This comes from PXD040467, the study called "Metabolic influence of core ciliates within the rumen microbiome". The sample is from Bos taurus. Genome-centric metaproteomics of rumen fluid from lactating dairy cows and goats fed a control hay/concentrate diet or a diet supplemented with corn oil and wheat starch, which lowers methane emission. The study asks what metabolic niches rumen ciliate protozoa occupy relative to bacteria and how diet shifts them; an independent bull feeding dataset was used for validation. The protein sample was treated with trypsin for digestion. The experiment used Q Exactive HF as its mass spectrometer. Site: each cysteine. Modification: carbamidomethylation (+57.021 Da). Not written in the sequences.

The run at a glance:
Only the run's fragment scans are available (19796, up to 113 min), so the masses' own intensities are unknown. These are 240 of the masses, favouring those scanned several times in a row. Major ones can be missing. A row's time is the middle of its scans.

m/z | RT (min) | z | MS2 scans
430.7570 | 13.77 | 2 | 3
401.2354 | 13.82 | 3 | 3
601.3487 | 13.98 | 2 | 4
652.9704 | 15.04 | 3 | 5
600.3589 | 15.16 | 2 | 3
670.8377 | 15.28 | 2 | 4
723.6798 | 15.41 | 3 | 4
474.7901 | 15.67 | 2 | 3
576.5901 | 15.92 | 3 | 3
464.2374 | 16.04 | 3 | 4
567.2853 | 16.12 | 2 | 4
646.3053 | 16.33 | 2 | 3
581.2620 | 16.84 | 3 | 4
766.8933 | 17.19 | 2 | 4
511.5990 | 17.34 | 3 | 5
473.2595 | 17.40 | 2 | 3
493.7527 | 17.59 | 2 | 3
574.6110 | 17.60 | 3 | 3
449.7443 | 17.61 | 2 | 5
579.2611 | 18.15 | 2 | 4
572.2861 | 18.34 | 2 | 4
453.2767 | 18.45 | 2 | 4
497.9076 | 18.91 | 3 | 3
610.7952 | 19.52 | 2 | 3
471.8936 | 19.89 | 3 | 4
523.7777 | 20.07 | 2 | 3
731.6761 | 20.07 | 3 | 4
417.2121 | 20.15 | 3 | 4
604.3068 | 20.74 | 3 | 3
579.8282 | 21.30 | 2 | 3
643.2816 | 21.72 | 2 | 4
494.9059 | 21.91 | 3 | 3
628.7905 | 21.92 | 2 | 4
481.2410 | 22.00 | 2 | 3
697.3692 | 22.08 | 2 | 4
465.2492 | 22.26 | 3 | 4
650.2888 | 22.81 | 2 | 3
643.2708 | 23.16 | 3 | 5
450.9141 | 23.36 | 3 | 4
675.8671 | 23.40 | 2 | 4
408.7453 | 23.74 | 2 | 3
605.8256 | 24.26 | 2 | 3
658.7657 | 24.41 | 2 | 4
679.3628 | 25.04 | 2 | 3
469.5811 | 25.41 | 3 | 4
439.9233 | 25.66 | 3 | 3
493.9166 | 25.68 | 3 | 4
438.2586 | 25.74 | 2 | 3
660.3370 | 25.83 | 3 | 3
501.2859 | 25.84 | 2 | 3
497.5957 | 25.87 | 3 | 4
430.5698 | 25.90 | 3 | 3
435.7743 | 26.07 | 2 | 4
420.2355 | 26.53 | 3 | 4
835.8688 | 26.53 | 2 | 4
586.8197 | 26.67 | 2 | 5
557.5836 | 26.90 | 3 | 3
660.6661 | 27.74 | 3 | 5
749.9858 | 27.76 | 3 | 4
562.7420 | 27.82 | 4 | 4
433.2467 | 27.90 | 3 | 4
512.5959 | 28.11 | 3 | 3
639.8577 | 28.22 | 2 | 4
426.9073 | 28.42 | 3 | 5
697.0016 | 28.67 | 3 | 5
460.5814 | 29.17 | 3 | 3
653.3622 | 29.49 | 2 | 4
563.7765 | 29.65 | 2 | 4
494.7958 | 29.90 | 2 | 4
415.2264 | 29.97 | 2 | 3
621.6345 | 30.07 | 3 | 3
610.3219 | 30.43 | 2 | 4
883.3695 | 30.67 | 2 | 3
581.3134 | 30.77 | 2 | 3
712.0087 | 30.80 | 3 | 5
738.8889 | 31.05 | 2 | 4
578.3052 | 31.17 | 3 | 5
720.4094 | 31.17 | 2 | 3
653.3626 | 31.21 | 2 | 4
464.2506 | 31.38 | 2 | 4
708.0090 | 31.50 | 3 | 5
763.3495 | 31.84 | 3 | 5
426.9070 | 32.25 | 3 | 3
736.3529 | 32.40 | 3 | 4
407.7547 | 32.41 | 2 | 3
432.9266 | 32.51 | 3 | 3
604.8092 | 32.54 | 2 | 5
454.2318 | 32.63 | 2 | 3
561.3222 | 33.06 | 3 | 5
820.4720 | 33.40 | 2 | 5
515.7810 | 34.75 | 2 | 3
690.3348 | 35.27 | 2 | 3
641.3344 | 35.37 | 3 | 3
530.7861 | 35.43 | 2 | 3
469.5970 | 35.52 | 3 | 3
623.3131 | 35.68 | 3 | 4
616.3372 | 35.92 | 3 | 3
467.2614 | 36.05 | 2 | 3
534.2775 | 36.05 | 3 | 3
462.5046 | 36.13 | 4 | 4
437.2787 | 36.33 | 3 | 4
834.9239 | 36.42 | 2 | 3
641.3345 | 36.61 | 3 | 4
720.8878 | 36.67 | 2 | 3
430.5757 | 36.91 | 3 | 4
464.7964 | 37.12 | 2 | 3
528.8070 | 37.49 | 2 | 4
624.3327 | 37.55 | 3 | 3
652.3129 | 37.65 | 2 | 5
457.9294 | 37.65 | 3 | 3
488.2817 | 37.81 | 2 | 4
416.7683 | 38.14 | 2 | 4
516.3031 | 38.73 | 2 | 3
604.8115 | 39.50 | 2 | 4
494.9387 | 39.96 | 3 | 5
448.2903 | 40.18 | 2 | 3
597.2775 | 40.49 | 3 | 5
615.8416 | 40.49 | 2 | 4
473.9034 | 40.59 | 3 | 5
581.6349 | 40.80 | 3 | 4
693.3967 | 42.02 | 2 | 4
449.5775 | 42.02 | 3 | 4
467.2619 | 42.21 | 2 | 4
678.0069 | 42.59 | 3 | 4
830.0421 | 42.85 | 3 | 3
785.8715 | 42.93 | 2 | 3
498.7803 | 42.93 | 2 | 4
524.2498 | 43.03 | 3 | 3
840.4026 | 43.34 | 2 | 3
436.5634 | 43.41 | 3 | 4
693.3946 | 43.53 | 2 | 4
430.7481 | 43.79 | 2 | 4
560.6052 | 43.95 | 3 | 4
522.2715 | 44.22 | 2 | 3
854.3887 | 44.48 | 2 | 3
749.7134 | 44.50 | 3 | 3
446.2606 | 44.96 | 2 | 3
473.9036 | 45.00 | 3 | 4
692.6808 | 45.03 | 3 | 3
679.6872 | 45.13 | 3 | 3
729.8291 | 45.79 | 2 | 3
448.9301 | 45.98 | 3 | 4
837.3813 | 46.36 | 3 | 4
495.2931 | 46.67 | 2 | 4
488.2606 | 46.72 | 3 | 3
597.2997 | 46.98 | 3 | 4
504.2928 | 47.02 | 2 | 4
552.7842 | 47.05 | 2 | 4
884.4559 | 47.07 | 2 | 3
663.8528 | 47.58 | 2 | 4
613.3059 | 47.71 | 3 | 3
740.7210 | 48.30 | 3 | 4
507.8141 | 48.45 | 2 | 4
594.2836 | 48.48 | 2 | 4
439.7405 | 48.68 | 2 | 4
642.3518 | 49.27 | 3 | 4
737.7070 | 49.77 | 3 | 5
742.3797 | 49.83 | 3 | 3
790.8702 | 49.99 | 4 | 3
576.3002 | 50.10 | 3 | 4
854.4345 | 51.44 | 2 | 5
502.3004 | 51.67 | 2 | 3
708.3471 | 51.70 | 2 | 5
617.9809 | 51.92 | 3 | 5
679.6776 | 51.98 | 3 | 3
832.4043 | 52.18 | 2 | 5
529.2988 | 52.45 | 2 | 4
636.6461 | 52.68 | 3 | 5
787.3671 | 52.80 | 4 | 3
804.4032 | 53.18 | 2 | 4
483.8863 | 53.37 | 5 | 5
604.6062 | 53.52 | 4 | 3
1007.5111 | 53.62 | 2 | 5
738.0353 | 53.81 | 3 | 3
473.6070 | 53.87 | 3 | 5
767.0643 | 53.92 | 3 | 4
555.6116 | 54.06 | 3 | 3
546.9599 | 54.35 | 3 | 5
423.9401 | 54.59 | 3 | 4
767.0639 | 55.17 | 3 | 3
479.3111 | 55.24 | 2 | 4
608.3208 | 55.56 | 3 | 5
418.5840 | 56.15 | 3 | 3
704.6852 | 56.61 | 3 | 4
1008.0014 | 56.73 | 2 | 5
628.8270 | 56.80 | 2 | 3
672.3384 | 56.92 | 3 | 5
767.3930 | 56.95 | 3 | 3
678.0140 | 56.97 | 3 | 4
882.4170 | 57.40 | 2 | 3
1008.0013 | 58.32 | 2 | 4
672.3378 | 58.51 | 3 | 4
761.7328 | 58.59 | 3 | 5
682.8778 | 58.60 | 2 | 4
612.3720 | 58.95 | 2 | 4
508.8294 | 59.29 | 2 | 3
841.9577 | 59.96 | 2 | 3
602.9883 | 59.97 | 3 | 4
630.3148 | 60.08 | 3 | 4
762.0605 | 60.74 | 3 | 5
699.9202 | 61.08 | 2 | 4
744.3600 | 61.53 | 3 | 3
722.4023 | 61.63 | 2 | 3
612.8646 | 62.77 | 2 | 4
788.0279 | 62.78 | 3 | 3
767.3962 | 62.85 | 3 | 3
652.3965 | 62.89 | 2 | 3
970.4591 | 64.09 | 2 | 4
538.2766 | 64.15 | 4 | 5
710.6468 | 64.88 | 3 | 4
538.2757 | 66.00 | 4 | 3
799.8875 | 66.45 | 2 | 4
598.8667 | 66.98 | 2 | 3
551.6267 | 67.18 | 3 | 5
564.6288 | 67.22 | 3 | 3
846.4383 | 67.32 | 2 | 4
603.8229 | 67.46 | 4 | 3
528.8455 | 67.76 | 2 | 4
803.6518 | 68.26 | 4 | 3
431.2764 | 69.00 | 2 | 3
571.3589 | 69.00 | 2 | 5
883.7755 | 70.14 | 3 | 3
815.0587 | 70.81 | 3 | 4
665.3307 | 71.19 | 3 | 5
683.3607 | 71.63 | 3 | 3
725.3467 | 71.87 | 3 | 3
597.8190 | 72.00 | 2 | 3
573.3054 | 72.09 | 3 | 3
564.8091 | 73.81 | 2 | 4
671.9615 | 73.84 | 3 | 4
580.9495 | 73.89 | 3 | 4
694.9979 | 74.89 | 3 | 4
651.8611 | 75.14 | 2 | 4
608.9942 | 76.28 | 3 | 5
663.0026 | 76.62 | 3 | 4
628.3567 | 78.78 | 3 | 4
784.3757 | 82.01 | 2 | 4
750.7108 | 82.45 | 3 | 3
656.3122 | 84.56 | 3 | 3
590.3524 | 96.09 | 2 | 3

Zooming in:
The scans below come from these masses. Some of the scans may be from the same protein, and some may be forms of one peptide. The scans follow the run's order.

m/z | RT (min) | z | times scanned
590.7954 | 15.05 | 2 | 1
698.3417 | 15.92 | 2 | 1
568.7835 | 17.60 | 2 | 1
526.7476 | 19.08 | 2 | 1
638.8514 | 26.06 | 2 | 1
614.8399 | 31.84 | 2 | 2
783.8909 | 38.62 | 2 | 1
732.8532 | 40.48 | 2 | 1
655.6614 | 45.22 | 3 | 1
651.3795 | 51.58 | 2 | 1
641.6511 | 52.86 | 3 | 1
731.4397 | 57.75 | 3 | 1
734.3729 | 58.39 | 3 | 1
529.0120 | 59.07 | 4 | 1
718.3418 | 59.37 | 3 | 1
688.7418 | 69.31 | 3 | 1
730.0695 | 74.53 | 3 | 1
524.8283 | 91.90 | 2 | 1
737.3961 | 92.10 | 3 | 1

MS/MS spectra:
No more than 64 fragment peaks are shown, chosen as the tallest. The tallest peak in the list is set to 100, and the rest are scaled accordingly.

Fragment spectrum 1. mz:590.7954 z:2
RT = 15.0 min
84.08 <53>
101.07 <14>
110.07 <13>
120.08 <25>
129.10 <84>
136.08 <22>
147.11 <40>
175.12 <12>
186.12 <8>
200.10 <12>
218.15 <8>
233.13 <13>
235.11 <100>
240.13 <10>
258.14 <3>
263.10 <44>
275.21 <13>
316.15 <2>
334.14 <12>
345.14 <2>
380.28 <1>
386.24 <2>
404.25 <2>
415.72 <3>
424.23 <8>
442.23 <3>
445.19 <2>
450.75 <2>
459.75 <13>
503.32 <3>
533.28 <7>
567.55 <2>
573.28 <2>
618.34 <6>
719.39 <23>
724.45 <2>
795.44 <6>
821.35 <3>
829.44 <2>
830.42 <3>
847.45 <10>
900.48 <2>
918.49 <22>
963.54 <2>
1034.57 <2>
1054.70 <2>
Peak labels: 84.08 (imm K-17); 101.07 (imm Q); 120.08 (imm F); 129.10 (y1-18); 147.11 (y1); 200.10 (int AQ); 235.11 (a2); 240.13 (int EK-18); 258.14 (int EK); 263.10 (b2); 275.21 (y2); 316.15 (int TDV); 334.14 (b3); 345.14 (int QTD); 386.24 (y3-18); 404.25 (y3); 415.72 (y7-17^2+); 424.23 (y7^2+); 445.19 (int TDVE); 450.75 (y8-18^2+); 459.75 (y8^2+); 503.32 (y4); 533.28 (y9^2+); 618.34 (y5); 719.39 (y6); 829.44 (y7-18); 830.42 (y7-17); 847.45 (y7); 900.48 (y8-18); 918.49 (y8)
Putative peptide: DFAQTDVEKK (prob. 0.99)
Source protein: SCGB2A2 protein (SCGB2A2, A6QPK0)

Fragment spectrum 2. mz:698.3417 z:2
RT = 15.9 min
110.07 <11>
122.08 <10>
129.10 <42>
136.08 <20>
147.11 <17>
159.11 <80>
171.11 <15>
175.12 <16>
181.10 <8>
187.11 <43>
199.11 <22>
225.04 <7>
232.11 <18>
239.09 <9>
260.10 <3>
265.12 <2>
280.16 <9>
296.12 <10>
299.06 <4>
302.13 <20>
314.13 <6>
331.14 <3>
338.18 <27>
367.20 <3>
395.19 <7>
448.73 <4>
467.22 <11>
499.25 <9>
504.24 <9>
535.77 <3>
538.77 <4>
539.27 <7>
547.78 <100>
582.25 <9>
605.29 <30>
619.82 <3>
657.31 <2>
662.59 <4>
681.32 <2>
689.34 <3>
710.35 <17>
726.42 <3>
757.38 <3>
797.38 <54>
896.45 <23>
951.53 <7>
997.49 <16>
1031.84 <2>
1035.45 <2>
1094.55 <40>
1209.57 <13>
Peak labels: 136.08 (imm Y); 159.11 (a2); 171.11 (int PT-28); 175.12 (y1); 181.10 (int PT-18); 187.11 (b2); 199.11 (int PT); 296.12 (int DPT-18); 302.13 (b3); 314.13 (int DPT); 338.18 (y2); 448.73 (y7^2+); 467.22 (y3); 499.25 (y8^2+); 538.77 (y9-18^2+); 547.78 (y9^2+); 582.25 (y4); 605.29 (y10^2+); 689.34 (prec-18^2+); 710.35 (y5); 797.38 (y6); 896.45 (y7); 997.49 (y8); 1094.55 (y9); 1209.57 (y10)
Putative peptide: SVDPTVSKDEYR (prob. 0.99)
Source protein: SCGB2A2 protein (SCGB2A2, A6QPK0)

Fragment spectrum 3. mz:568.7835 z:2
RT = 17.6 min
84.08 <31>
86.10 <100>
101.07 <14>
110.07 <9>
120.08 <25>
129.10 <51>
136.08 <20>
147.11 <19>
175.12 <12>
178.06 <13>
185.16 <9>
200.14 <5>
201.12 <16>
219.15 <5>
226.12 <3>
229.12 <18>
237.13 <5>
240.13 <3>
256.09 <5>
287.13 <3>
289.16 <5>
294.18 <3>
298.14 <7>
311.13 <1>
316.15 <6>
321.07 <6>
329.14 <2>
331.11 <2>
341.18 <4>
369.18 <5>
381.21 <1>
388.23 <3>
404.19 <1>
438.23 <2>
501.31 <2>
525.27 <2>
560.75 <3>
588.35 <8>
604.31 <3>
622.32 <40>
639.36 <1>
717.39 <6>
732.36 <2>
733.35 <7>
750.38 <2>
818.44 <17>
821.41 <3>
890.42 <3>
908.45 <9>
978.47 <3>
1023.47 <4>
Peak labels: 84.08 (imm K-17); 86.10 (imm L/I); 101.07 (imm Q); 120.08 (imm F); 129.10 (y1-18); 147.11 (y1); 201.12 (a2); 226.12 (int QP); 229.12 (b2); 287.13 (int SAQ); 294.18 (y2); 298.14 (b3-18); 316.15 (b3); 329.14 (int PSGS); 369.18 (b4-18); 381.21 (y3); 438.23 (y4); 525.27 (y5); 604.31 (y6-18); 622.32 (y6); 732.36 (y7-18); 733.35 (y7-17); 750.38 (y7); 821.41 (y8); 908.45 (y9); 1023.47 (y10)
Putative peptide: LDSAQPSGSFK (prob. 0.99)
Source protein: L-serine dehydratase/L-threonine deaminase (SDS, Q0VCW4)
Probable co-eluting peptide: CCTESLVNR (2+, m/z 569.75): 175.12 (y1); 289.16 (y2); 321.07 (b2); 388.23 (y3); 501.31 (y4); 588.35 (y5); 717.39 (y6); 818.44 (y7); 978.47 (y8)

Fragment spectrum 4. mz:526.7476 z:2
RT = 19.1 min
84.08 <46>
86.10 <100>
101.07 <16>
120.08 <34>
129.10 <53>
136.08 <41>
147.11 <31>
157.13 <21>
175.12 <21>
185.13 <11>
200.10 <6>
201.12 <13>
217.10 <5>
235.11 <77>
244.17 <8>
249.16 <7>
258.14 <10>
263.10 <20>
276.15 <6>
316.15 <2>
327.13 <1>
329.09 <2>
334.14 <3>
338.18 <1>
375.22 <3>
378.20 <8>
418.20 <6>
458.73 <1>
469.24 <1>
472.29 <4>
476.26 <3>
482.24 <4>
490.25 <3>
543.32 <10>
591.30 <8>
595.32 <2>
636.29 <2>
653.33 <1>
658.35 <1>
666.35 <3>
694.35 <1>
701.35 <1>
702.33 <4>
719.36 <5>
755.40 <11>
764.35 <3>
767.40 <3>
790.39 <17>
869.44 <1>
Against scan 1, this peptide measures about 128.10 Da lighter. Shared peaks include that scan's b2, b3 and y1. Moved by the same mass: that scan's y3 to 276.15 (y2 here), y4 to 375.22 (y3 here), y5 to 490.25 (y4 here), y6 to 591.30 (y5 here), y7 to 719.36 (y6 here).
Peak labels: 84.08 (imm K-17); 101.07 (imm Q); 120.08 (imm F); 129.10 (y1-18); 147.11 (y1); 235.11 (a2); 258.14 (y2-18); 263.10 (b2); 276.15 (y2); 316.15 (int TDV); 334.14 (b3); 375.22 (y3); 469.24 (y8^2+); 490.25 (y4); 591.30 (y5); 701.35 (y6-18); 702.33 (y6-17); 719.36 (y6); 790.39 (y7)
Putative peptide: DFAQTDVEK (prob. 0.99)
Source protein: SCGB2A2 protein (SCGB2A2, A6QPK0)

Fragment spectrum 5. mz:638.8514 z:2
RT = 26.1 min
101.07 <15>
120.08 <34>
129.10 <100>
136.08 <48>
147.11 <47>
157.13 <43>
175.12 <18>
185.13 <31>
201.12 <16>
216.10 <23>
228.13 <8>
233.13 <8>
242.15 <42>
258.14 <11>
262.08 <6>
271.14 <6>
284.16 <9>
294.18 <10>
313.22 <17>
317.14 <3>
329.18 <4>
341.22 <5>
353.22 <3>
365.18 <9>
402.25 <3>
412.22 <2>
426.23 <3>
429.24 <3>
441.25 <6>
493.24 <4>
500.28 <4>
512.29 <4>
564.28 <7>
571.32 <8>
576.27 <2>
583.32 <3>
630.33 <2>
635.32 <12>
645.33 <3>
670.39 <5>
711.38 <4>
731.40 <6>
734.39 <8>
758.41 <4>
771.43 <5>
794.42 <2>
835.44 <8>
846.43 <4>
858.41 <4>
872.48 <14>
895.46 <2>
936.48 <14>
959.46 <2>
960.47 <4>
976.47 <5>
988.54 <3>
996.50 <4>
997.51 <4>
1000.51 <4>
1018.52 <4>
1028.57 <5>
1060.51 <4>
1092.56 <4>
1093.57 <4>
Peak labels: 101.07 (imm Q); 129.10 (y1-18); 147.11 (y1); 157.13 (a2); 185.13 (b2); 242.15 (b3); 258.14 (int GVT); 271.14 (int AAQ); 313.22 (a4); 341.22 (b4); 365.18 (y3); 429.24 (y4-64); 493.24 (y4); 500.28 (y5-64); 564.28 (y5); 571.32 (y6-64); 630.33 (prec-17^2+); 635.32 (y6); 670.39 (y7-64); 734.39 (y7); 771.43 (y8-64); 835.44 (y8); 872.48 (y9-64); 936.48 (y9); 1018.52 (y10-17); 1028.57 (y11-64)
Putative peptide: ALGVTTVAAQAM(+15.99)K (prob. 0.99)
Source protein: L-serine dehydratase/L-threonine deaminase (SDS, Q0VCW4)

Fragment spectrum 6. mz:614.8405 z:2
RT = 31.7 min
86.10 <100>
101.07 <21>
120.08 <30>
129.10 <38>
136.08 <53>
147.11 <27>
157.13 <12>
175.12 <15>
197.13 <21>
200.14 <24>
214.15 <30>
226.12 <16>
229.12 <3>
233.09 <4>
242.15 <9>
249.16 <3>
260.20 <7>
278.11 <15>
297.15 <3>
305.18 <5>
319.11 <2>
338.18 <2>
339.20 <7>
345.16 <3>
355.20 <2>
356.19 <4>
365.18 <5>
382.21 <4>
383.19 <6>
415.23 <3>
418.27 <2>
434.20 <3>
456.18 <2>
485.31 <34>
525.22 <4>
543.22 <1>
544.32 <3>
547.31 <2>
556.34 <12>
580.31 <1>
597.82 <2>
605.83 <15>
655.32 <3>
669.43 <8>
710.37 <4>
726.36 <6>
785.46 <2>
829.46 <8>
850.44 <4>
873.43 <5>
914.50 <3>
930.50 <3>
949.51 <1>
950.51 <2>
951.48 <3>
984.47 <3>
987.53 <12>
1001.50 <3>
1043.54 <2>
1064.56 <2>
Peak labels: 86.10 (imm L/I); 101.07 (a1); 129.10 (y1-18); 147.11 (y1); 214.15 (a2); 226.12 (int PQ); 242.15 (b2); 260.20 (y2); 297.15 (int APQ); 319.11 (int GTC); 339.20 (int PQI); 345.16 (int CLA); 382.21 (b4-18); 383.19 (b4-17); 415.23 (y7^2+); 485.31 (y4); 543.22 (b5-17); 556.34 (y5); 605.83 (prec-18^2+); 655.32 (b6-18); 669.43 (y6); 726.36 (b7-18); 829.46 (y7); 930.50 (y8); 951.48 (b9-18); 987.53 (y9); 1064.56 (b10-18)
Putative peptide: QIGTCLAPQIK (prob. 0.99)
Source protein: Beta-defensin 9 (DEFB9, P46167)
Probable co-eluting peptide: NLQYYEISAK (2+, m/z 614.82): 305.18 (y3); 356.19 (b3); 418.27 (y4); 547.31 (y5); 710.37 (y6); 873.43 (y7); 1001.50 (y8)

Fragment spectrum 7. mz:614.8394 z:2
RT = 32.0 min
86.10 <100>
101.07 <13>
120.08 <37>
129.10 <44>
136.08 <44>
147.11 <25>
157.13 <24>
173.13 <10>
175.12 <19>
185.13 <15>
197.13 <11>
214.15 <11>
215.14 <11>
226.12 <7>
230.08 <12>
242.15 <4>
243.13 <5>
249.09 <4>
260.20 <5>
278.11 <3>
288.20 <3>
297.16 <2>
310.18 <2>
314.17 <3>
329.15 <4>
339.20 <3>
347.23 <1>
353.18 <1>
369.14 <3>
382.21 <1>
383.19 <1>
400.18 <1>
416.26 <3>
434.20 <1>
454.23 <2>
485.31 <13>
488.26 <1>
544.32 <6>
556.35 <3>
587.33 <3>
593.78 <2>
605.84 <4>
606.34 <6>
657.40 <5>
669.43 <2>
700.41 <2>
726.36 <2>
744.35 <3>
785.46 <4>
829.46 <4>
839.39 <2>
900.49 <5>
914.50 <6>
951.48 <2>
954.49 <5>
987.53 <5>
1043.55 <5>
Same precursor as scan 6 and at about the same time. Shared peaks include scan 6's b2, y1, y2, y4, y5, y6, y7 and y9.
Peak labels: 86.10 (imm L/I); 101.07 (a1); 129.10 (y1-18); 147.11 (y1); 214.15 (a2); 242.15 (b2); 260.20 (y2); 297.16 (int APQ); 339.20 (int PQI); 382.21 (b4-18); 383.19 (b4-17); 485.31 (y4); 556.35 (y5); 605.84 (prec-18^2+); 606.34 (prec-18^2+ 13C); 669.43 (y6); 726.36 (b7-18); 829.46 (y7); 951.48 (b9-18); 987.53 (y9)
Putative peptide: QIGTCLAPQIK (prob. 0.99)
Source protein: Beta-defensin 9 (DEFB9, P46167)

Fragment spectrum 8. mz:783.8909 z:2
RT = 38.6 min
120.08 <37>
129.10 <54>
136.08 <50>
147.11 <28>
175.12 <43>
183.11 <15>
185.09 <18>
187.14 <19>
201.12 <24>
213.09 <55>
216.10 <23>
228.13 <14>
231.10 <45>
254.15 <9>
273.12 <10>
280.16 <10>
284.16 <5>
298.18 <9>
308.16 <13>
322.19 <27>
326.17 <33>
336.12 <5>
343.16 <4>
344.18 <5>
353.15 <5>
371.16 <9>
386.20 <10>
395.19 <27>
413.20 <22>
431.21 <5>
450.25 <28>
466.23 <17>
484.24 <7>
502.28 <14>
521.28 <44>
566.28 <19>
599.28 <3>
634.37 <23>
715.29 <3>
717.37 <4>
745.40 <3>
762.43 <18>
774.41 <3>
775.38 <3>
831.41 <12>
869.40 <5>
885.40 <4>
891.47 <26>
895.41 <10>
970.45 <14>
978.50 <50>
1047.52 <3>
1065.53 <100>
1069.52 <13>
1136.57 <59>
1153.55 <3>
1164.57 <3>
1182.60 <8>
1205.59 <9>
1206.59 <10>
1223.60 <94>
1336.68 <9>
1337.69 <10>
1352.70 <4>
Peak labels: 120.08 (imm F); 175.12 (y1); 183.11 (int IS-18); 201.12 (int IS); 213.09 (b2-18); 231.10 (b2); 322.19 (y2); 326.17 (b3-18); 344.18 (b3); 413.20 (b4-18); 431.21 (b4); 450.25 (y3); 484.24 (b5-18); 521.28 (y4); 634.37 (y5); 745.40 (y6-17); 762.43 (y6); 775.38 (prec-17^2+); 891.47 (y7); 978.50 (y8); 1047.52 (y9-18); 1065.53 (y9); 1136.57 (y10); 1205.59 (y11-18); 1206.59 (y11-17); 1223.60 (y11); 1336.68 (y12); 1337.69 (y12 13C)
Putative peptide: ETISASSEQLAQFR (prob. 0.99)
Source protein: Carbonic anhydrase (LOC100847874, A0A0A0MP99)

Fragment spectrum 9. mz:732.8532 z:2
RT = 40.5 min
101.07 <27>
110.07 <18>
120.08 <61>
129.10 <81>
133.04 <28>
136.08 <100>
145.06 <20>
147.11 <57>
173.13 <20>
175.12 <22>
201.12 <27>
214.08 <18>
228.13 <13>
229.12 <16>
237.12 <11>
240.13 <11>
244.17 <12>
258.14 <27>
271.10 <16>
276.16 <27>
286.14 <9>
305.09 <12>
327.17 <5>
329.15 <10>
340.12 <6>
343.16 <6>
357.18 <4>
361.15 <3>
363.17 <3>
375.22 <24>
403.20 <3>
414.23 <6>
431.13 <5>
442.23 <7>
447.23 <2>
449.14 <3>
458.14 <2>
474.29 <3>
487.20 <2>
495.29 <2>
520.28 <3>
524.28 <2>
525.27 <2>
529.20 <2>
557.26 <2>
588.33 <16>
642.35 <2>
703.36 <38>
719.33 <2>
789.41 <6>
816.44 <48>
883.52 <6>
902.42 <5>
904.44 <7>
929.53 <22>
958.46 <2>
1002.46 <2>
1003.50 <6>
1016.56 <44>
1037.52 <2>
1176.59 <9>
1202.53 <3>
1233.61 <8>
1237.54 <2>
Peak labels: 129.10 (y1-18); 133.04 (imm C(cam)); 145.06 (b2); 147.11 (y1); 214.08 (b3-18); 258.14 (y2-18); 271.10 (b4-18); 276.16 (y2); 305.09 (int SGC); 329.15 (int DNV); 343.16 (int LDN); 361.15 (int CSL); 375.22 (y3); 431.13 (b5-18); 442.23 (int LDNV); 449.14 (b5); 474.29 (y4); 588.33 (y5); 703.36 (y6); 816.44 (y7); 929.53 (y8); 1016.56 (y9); 1176.59 (y10); 1233.61 (y11)
Putative peptide: GSSGCSLLDNVVEK (prob. 0.99)
Source protein: SCGB2A2 protein (SCGB2A2, A6QPK0)

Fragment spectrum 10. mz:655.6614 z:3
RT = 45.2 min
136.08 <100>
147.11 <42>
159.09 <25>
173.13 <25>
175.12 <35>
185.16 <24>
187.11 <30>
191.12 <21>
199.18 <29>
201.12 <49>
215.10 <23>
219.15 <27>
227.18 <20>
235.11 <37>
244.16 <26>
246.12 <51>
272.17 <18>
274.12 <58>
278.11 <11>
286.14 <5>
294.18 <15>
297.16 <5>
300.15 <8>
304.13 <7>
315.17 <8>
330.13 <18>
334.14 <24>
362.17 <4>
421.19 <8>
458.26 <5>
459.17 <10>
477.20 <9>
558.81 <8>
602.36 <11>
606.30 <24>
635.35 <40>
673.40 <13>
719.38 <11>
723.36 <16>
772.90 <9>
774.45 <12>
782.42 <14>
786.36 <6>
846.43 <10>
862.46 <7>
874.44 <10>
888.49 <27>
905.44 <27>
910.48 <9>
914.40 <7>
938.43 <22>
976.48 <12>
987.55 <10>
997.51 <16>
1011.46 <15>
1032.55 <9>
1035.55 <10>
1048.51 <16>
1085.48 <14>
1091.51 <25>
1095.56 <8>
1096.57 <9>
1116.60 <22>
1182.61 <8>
Peak labels: 159.09 (imm W); 175.12 (y1); 246.12 (a2); 272.17 (y2); 274.12 (b2); 297.16 (int VNT-18); 315.17 (int VNT); 330.13 (int VDD); 362.17 (int FVD); 421.19 (b3); 459.17 (int DDVE); 477.20 (int FVDD); 558.81 (y10^2+); 602.36 (y5); 673.40 (y6); 723.36 (y13^2+); 772.90 (y14^2+); 774.45 (y7); 846.43 (y15^2+); 888.49 (y8); 987.55 (y9); 1116.60 (y10)
Putative peptide: SWFVDDVEVNTATTKPR (prob. 0.99)
Source protein: Ig-like domain-containing protein (A0A3Q1M3L6)

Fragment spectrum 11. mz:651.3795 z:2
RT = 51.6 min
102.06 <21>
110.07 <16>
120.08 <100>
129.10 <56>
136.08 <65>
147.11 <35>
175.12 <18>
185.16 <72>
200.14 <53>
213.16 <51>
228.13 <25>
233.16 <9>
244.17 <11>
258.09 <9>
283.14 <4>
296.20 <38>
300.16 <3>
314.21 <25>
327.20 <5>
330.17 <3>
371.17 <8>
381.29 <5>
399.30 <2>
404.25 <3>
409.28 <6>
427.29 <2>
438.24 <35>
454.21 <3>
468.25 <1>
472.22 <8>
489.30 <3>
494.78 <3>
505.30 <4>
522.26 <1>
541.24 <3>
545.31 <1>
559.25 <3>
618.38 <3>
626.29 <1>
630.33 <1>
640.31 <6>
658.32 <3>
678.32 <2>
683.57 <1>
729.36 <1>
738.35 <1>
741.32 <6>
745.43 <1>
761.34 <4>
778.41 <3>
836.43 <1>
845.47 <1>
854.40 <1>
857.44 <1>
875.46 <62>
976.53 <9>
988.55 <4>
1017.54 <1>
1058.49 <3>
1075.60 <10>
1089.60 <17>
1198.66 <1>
Peak labels: 129.10 (y1-18); 147.11 (y1); 185.16 (a2); 200.14 (y2-18); 213.16 (b2); 258.09 (int PC); 296.20 (b3-18); 314.21 (b3); 371.17 (int LPC); 399.30 (a4); 404.25 (y4); 409.28 (b4-18); 427.29 (b4); 438.24 (y8^2+); 472.22 (int TLPC); 494.78 (y9^2+); 505.30 (y5); 559.25 (int PCITS); 618.38 (y6); 658.32 (int PCITSV); 778.41 (y7); 875.46 (y8); 988.55 (y9); 1089.60 (y10)
Putative peptide: LVTLPCITSVAK (prob. 0.99)
Source protein: L-serine dehydratase/L-threonine deaminase (SDS, Q0VCW4)

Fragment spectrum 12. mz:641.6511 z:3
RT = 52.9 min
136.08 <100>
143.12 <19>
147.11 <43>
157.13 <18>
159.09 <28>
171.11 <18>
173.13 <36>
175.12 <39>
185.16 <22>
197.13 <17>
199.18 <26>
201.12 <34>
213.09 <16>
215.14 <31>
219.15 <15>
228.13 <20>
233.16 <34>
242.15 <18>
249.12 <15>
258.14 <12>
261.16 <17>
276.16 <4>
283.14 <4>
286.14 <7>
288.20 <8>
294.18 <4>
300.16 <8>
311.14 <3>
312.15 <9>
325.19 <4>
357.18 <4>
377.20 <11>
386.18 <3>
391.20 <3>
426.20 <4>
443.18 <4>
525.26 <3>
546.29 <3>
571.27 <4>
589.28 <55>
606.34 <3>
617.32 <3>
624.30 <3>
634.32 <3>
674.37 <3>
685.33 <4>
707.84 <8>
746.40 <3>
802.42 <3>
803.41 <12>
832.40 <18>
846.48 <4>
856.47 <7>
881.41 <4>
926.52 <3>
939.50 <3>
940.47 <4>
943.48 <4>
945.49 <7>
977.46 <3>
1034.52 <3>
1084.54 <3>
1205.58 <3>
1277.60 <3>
Peak labels: none
Putative peptide: unassigned

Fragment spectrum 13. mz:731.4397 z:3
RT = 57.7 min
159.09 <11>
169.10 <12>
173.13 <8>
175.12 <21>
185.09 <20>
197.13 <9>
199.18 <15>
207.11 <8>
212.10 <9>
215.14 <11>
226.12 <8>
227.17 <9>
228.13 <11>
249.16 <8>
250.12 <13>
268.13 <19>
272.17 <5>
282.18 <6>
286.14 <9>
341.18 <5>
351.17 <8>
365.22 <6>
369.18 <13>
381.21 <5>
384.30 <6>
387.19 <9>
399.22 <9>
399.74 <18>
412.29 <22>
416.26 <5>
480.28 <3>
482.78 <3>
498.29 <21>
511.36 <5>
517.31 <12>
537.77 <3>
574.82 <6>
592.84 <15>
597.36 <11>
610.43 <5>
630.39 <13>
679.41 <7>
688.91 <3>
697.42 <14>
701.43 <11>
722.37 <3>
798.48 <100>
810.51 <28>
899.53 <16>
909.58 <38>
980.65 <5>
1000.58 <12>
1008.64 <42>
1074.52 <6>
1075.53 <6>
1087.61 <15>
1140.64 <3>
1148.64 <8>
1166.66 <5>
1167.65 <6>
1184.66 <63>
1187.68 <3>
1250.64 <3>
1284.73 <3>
Peak labels: 169.10 (int PA); 175.12 (y1); 185.09 (int PS); 197.13 (int VP); 215.14 (int TI); 268.13 (int PST-18); 282.18 (b3-17); 286.14 (int PST); 384.30 (a4); 387.19 (int PSTT); 399.22 (int IPST); 399.74 (y7^2+); 412.29 (b4); 416.26 (y3); 498.29 (int PSTIV); 517.31 (y4); 592.84 (y11^2+); 597.36 (int PSTIVV); 630.39 (y5); 679.41 (b7-18); 688.91 (b14-18^2+); 697.42 (b7); 701.43 (y6); 798.48 (y7); 810.51 (b8); 899.53 (y8); 909.58 (b9); 980.65 (a10); 1000.58 (y9); 1008.64 (b10); 1087.61 (y10); 1166.66 (y11-18); 1184.66 (y11)
Putative peptide: KLGIPSTIVVPSTTPALTIQR (prob. 0.99)
Source protein: L-serine dehydratase/L-threonine deaminase (SDS, Q0VCW4)

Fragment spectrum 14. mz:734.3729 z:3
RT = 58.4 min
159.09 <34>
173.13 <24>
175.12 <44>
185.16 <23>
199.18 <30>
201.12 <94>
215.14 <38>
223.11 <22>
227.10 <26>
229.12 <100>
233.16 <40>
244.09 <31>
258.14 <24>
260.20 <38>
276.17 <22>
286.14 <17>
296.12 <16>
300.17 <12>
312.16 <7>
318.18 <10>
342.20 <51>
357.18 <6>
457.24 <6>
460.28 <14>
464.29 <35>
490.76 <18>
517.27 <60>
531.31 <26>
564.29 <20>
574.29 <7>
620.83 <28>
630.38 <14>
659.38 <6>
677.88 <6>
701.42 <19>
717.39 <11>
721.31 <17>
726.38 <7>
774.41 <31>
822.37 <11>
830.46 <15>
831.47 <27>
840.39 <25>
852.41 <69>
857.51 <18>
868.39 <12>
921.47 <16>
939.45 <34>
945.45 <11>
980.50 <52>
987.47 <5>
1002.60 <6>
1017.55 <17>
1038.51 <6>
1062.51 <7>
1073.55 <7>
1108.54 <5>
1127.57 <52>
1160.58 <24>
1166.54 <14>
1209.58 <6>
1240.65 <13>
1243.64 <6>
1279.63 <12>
Peak labels: 258.14 (y2-18); 460.28 (y4); 531.31 (y5); 630.38 (y6); 701.42 (y7); 822.37 (b7-18); 830.46 (y8); 831.47 (y8 13C); 840.39 (b7); 939.45 (b8); 1038.51 (b9); 1073.55 (y10); 1160.58 (y11)
Putative peptide: EHPIFSEVVSDQEAVAALEK selected as M+3 (prob. 0.90)
Source protein: L-serine dehydratase/L-threonine deaminase (SDS, Q0VCW4)

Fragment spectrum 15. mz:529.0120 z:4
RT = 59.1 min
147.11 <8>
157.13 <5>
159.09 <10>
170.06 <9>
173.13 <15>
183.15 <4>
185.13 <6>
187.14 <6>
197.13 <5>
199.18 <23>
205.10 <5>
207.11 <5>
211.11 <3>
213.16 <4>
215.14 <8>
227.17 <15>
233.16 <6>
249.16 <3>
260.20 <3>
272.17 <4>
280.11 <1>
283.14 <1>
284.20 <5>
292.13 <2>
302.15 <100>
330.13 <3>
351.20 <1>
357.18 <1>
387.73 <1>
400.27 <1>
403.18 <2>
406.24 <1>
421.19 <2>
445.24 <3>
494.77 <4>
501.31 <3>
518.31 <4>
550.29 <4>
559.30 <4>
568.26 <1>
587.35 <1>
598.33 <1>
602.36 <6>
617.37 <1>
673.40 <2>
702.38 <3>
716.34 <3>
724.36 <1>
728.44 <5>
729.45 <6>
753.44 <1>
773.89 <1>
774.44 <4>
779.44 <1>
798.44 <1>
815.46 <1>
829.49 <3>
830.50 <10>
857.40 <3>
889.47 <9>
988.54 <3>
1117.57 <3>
Against scan 10, this peptide measures about 148.06 Da heavier. Recurring here: scan 10's y2, y5, y6 and y7.
Peak labels: 159.09 (imm W); 207.11 (a2); 272.17 (y2); 387.73 (y7^2+); 400.27 (y3); 403.18 (b3-18); 421.19 (b3); 445.24 (y8^2+); 494.77 (y9^2+); 501.31 (y4); 550.29 (y10-18^2+); 559.30 (y10^2+); 568.26 (b4); 602.36 (y5); 673.40 (y6); 774.44 (y7); 889.47 (y8); 988.54 (y9); 1117.57 (y10)
Putative peptide: FSWFVDDVEVN(+0.98)TATTKPR (prob. 0.99)
Source protein: Ig-like domain-containing protein (A0A3Q1M3L6)

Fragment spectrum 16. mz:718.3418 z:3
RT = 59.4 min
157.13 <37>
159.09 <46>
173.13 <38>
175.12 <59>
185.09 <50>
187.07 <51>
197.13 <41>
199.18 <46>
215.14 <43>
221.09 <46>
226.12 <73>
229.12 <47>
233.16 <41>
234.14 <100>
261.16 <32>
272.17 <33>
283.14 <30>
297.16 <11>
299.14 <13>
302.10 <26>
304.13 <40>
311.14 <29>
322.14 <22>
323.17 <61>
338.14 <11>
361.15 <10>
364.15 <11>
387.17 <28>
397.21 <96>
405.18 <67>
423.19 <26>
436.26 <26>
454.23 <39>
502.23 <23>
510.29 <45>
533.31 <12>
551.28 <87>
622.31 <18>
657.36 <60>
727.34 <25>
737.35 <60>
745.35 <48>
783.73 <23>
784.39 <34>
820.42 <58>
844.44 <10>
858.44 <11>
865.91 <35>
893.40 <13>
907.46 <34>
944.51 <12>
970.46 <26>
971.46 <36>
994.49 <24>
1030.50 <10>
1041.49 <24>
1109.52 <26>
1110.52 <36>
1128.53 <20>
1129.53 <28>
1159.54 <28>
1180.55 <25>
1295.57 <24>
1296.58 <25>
Peak labels: 221.09 (b2); 234.14 (y2); 302.10 (int DAD); 304.13 (b3-18); 322.14 (b3); 323.17 (int PPQ); 338.14 (int SSY); 397.21 (y3); 405.18 (b4-18); 423.19 (b4); 436.26 (int PPQL); 454.23 (y7^2+); 502.23 (b5-18); 510.29 (y4); 551.28 (int PPQLD); 657.36 (y5); 727.34 (b7-18); 745.35 (b7); 820.42 (y6); 858.44 (b8); 865.91 (y15^2+); 907.46 (y7); 994.49 (y8); 1109.52 (y9); 1110.52 (y9 13C); 1180.55 (y10); 1295.57 (y11); 1296.58 (y11 13C)
Putative peptide: YGTTPPQLDADSSYFLYSK (prob. 0.99)
Source protein: Ig-like domain-containing protein (A0A3Q1M3L6)

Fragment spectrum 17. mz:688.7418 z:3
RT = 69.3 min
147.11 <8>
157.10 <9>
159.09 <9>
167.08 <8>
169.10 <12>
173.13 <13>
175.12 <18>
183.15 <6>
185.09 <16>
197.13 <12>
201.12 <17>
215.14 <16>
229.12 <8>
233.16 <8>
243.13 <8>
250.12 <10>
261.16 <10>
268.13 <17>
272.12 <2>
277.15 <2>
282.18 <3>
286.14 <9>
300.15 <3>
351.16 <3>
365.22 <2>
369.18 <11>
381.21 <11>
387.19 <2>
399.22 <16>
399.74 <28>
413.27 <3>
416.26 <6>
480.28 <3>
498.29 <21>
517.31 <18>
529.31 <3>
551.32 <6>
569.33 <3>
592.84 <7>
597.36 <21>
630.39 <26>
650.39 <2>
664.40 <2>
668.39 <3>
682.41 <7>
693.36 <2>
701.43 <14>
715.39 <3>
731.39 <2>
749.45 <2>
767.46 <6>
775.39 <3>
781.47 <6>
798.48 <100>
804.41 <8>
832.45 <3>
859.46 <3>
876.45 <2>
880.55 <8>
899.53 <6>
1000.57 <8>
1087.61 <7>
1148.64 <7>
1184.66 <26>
Compared with scan 13, this peptide measures about 128.09 Da lighter. Recurring here: scan 13's y6, y7, y7^2+, y8, y9, y10, y11 and y11^2+. Moved by the same mass: scan 13's b7 to 569.33 (b6 here), b8 to 682.41 (b7 here), b9 to 781.47 (b8 here), b10 to 880.55 (b9 here).
Peak labels: 157.10 (int PS-28); 167.08 (int PS-18); 169.10 (int PA); 175.12 (y1); 185.09 (int PS); 197.13 (int VP); 215.14 (int TI); 268.13 (int PST-18); 282.18 (int PAL); 286.14 (int PST); 300.15 (int TTP); 387.19 (int PSTT); 399.22 (int IPST); 399.74 (y7^2+); 413.27 (int TIVV); 416.26 (y3); 498.29 (int PSTIV); 517.31 (y4); 551.32 (b6-18); 569.33 (b6); 592.84 (y11^2+); 597.36 (int PSTIVV); 630.39 (y5); 664.40 (b7-18); 682.41 (b7); 701.43 (y6); 781.47 (b8); 798.48 (y7); 880.55 (b9); 899.53 (y8); 1000.57 (y9); 1087.61 (y10); 1184.66 (y11)
Putative peptide: LGIPSTIVVPSTTPALTIQR (prob. 0.99)
Source protein: L-serine dehydratase/L-threonine deaminase (SDS, Q0VCW4)

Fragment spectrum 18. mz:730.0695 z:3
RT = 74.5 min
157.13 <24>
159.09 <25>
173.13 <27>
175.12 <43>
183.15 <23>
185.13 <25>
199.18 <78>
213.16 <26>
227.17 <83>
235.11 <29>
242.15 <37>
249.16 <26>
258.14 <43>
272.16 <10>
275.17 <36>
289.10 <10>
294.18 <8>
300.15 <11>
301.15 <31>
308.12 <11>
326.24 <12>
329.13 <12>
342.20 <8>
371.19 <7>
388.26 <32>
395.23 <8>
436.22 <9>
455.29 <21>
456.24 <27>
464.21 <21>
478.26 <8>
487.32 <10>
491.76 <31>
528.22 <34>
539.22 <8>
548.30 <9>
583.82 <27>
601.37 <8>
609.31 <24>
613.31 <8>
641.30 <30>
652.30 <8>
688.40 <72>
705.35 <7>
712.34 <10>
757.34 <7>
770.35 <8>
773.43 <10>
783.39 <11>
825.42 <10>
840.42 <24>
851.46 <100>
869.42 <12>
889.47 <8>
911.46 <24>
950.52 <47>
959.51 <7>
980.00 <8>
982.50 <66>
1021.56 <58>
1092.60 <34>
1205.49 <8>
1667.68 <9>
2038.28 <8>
Peak labels: 157.13 (int AL-28); 185.13 (int AL); 199.18 (a2); 213.16 (int LV); 227.17 (b2); 242.15 (int IQ); 258.14 (y2-17); 275.17 (y2); 289.10 (int ACG); 301.15 (int SNV); 326.24 (b3); 329.13 (int PAC); 342.20 (int LVE); 388.26 (y3); 455.29 (b4); 464.21 (int VYSN); 487.32 (y4); 528.22 (int PACGAA); 601.37 (y5); 688.40 (y6); 840.42 (b8); 851.46 (y7); 911.46 (b9); 950.52 (y8); 982.50 (b10); 1021.56 (y9); 1092.60 (y10)
Putative peptide: ILVEPACGAALAAVYSNVIQK selected as M+1 (prob. 0.99)
Source protein: L-serine dehydratase/L-threonine deaminase (SDS, Q0VCW4)

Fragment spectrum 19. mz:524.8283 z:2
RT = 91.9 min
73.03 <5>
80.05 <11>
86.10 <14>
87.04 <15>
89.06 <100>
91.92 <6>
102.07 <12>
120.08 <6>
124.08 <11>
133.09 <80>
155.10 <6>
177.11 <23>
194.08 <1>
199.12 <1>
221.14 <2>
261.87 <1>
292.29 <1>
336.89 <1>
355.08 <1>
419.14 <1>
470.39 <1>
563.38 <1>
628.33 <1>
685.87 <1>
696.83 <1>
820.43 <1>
Peak labels: none
Putative peptide: unassigned

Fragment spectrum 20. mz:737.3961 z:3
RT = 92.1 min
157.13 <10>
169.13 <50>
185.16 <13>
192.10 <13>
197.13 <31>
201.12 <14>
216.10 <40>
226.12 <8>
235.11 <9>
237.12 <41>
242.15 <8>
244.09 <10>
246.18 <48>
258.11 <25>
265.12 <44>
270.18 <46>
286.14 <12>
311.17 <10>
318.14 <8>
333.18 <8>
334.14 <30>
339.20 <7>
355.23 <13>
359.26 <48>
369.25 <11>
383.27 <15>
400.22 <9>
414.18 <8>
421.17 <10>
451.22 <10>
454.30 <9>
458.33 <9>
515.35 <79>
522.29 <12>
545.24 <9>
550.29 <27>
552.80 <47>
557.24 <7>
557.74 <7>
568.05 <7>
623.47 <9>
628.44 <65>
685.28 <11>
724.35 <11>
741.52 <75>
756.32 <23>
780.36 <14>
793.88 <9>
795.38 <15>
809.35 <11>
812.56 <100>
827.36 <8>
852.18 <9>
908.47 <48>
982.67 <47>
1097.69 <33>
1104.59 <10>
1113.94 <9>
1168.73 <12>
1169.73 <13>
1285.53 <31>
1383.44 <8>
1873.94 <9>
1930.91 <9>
Peak labels: 216.10 (int SQ); 235.11 (int SF); 237.12 (a2); 242.15 (int GLA); 244.09 (int ADG); 246.18 (y2); 258.11 (int ADA); 265.12 (b2); 270.18 (int IGV); 286.14 (int DGL); 334.14 (b3-18); 355.23 (int GLAL); 359.26 (y3); 369.25 (int GVLV); 383.27 (int LIGV); 421.17 (int SFAD); 458.33 (y4); 515.35 (y5); 628.44 (y6); 685.28 (b6); 741.52 (y7); 756.32 (b7); 809.35 (b8-18); 812.56 (y8); 827.36 (b8); 982.67 (y10); 1097.69 (y11); 1168.73 (y12); 1169.73 (y12 13C); 1285.53 (b13)
Putative peptide: YTSFADAASQADGLALIGVLVK (prob. 0.99)
Source protein: Carbonic anhydrase (LOC100847874, A0A0A0MP99)

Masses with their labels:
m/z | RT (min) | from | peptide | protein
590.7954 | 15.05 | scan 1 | DFAQTDVEKK | SCGB2A2
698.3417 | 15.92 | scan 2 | SVDPTVSKDEYR | SCGB2A2
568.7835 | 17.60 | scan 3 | LDSAQPSGSFK | SDS
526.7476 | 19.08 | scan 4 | DFAQTDVEK | SCGB2A2
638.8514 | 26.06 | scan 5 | ALGVTTVAAQAM(+15.99)K | SDS
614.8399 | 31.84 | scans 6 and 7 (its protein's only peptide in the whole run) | QIGTCLAPQIK | DEFB9 (rests on one peptide)
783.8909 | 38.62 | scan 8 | ETISASSEQLAQFR | Carbonic anhydrase (A0A0A0MP99)
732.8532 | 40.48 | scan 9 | GSSGCSLLDNVVEK | SCGB2A2
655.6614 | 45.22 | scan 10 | SWFVDDVEVNTATTKPR | Ig-like domain-containing protein (A0A3Q1M3L6)
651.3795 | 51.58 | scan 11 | LVTLPCITSVAK | SDS
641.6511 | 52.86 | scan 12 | no label | -
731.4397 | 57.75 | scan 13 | KLGIPSTIVVPSTTPALTIQR | SDS
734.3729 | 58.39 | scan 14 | EHPIFSEVVSDQEAVAALEK selected as M+3 | SDS
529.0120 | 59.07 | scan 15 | FSWFVDDVEVN(+0.98)TATTKPR | Ig-like domain-containing protein (A0A3Q1M3L6)
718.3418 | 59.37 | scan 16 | YGTTPPQLDADSSYFLYSK | Ig-like domain-containing protein (A0A3Q1M3L6)
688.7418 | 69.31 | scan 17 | LGIPSTIVVPSTTPALTIQR | SDS
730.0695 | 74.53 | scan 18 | ILVEPACGAALAAVYSNVIQK selected as M+1 | SDS
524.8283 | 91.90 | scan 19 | no label | -
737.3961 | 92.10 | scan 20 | YTSFADAASQADGLALIGVLVK | Carbonic anhydrase (A0A0A0MP99)

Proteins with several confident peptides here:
- Scans 1, 2, 4 and 9: 4 peptides of SCGB2A2 protein (SCGB2A2, A6QPK0). These scans cover residues 19-44 and 49-58 of its 92 residues.
- Scans 3, 5, 11, 13, 14, 17 and 18: 7 peptides of L-serine dehydratase/L-threonine deaminase (SDS, Q0VCW4). These scans cover residues 31-41, 78-98, 210-234, 238-257 and 264-284 of its 327 residues.
- Scans 8 and 20: 2 peptides of Carbonic anhydrase (LOC100847874, A0A0A0MP99). These scans cover residues 129-150 and 215-228 of its 261 residues.
- Scans 10, 15 and 16: 3 peptides of Ig-like domain-containing protein (A0A3Q1M3L6). These scans cover residues 181-198 and 299-317 of its 425 residues.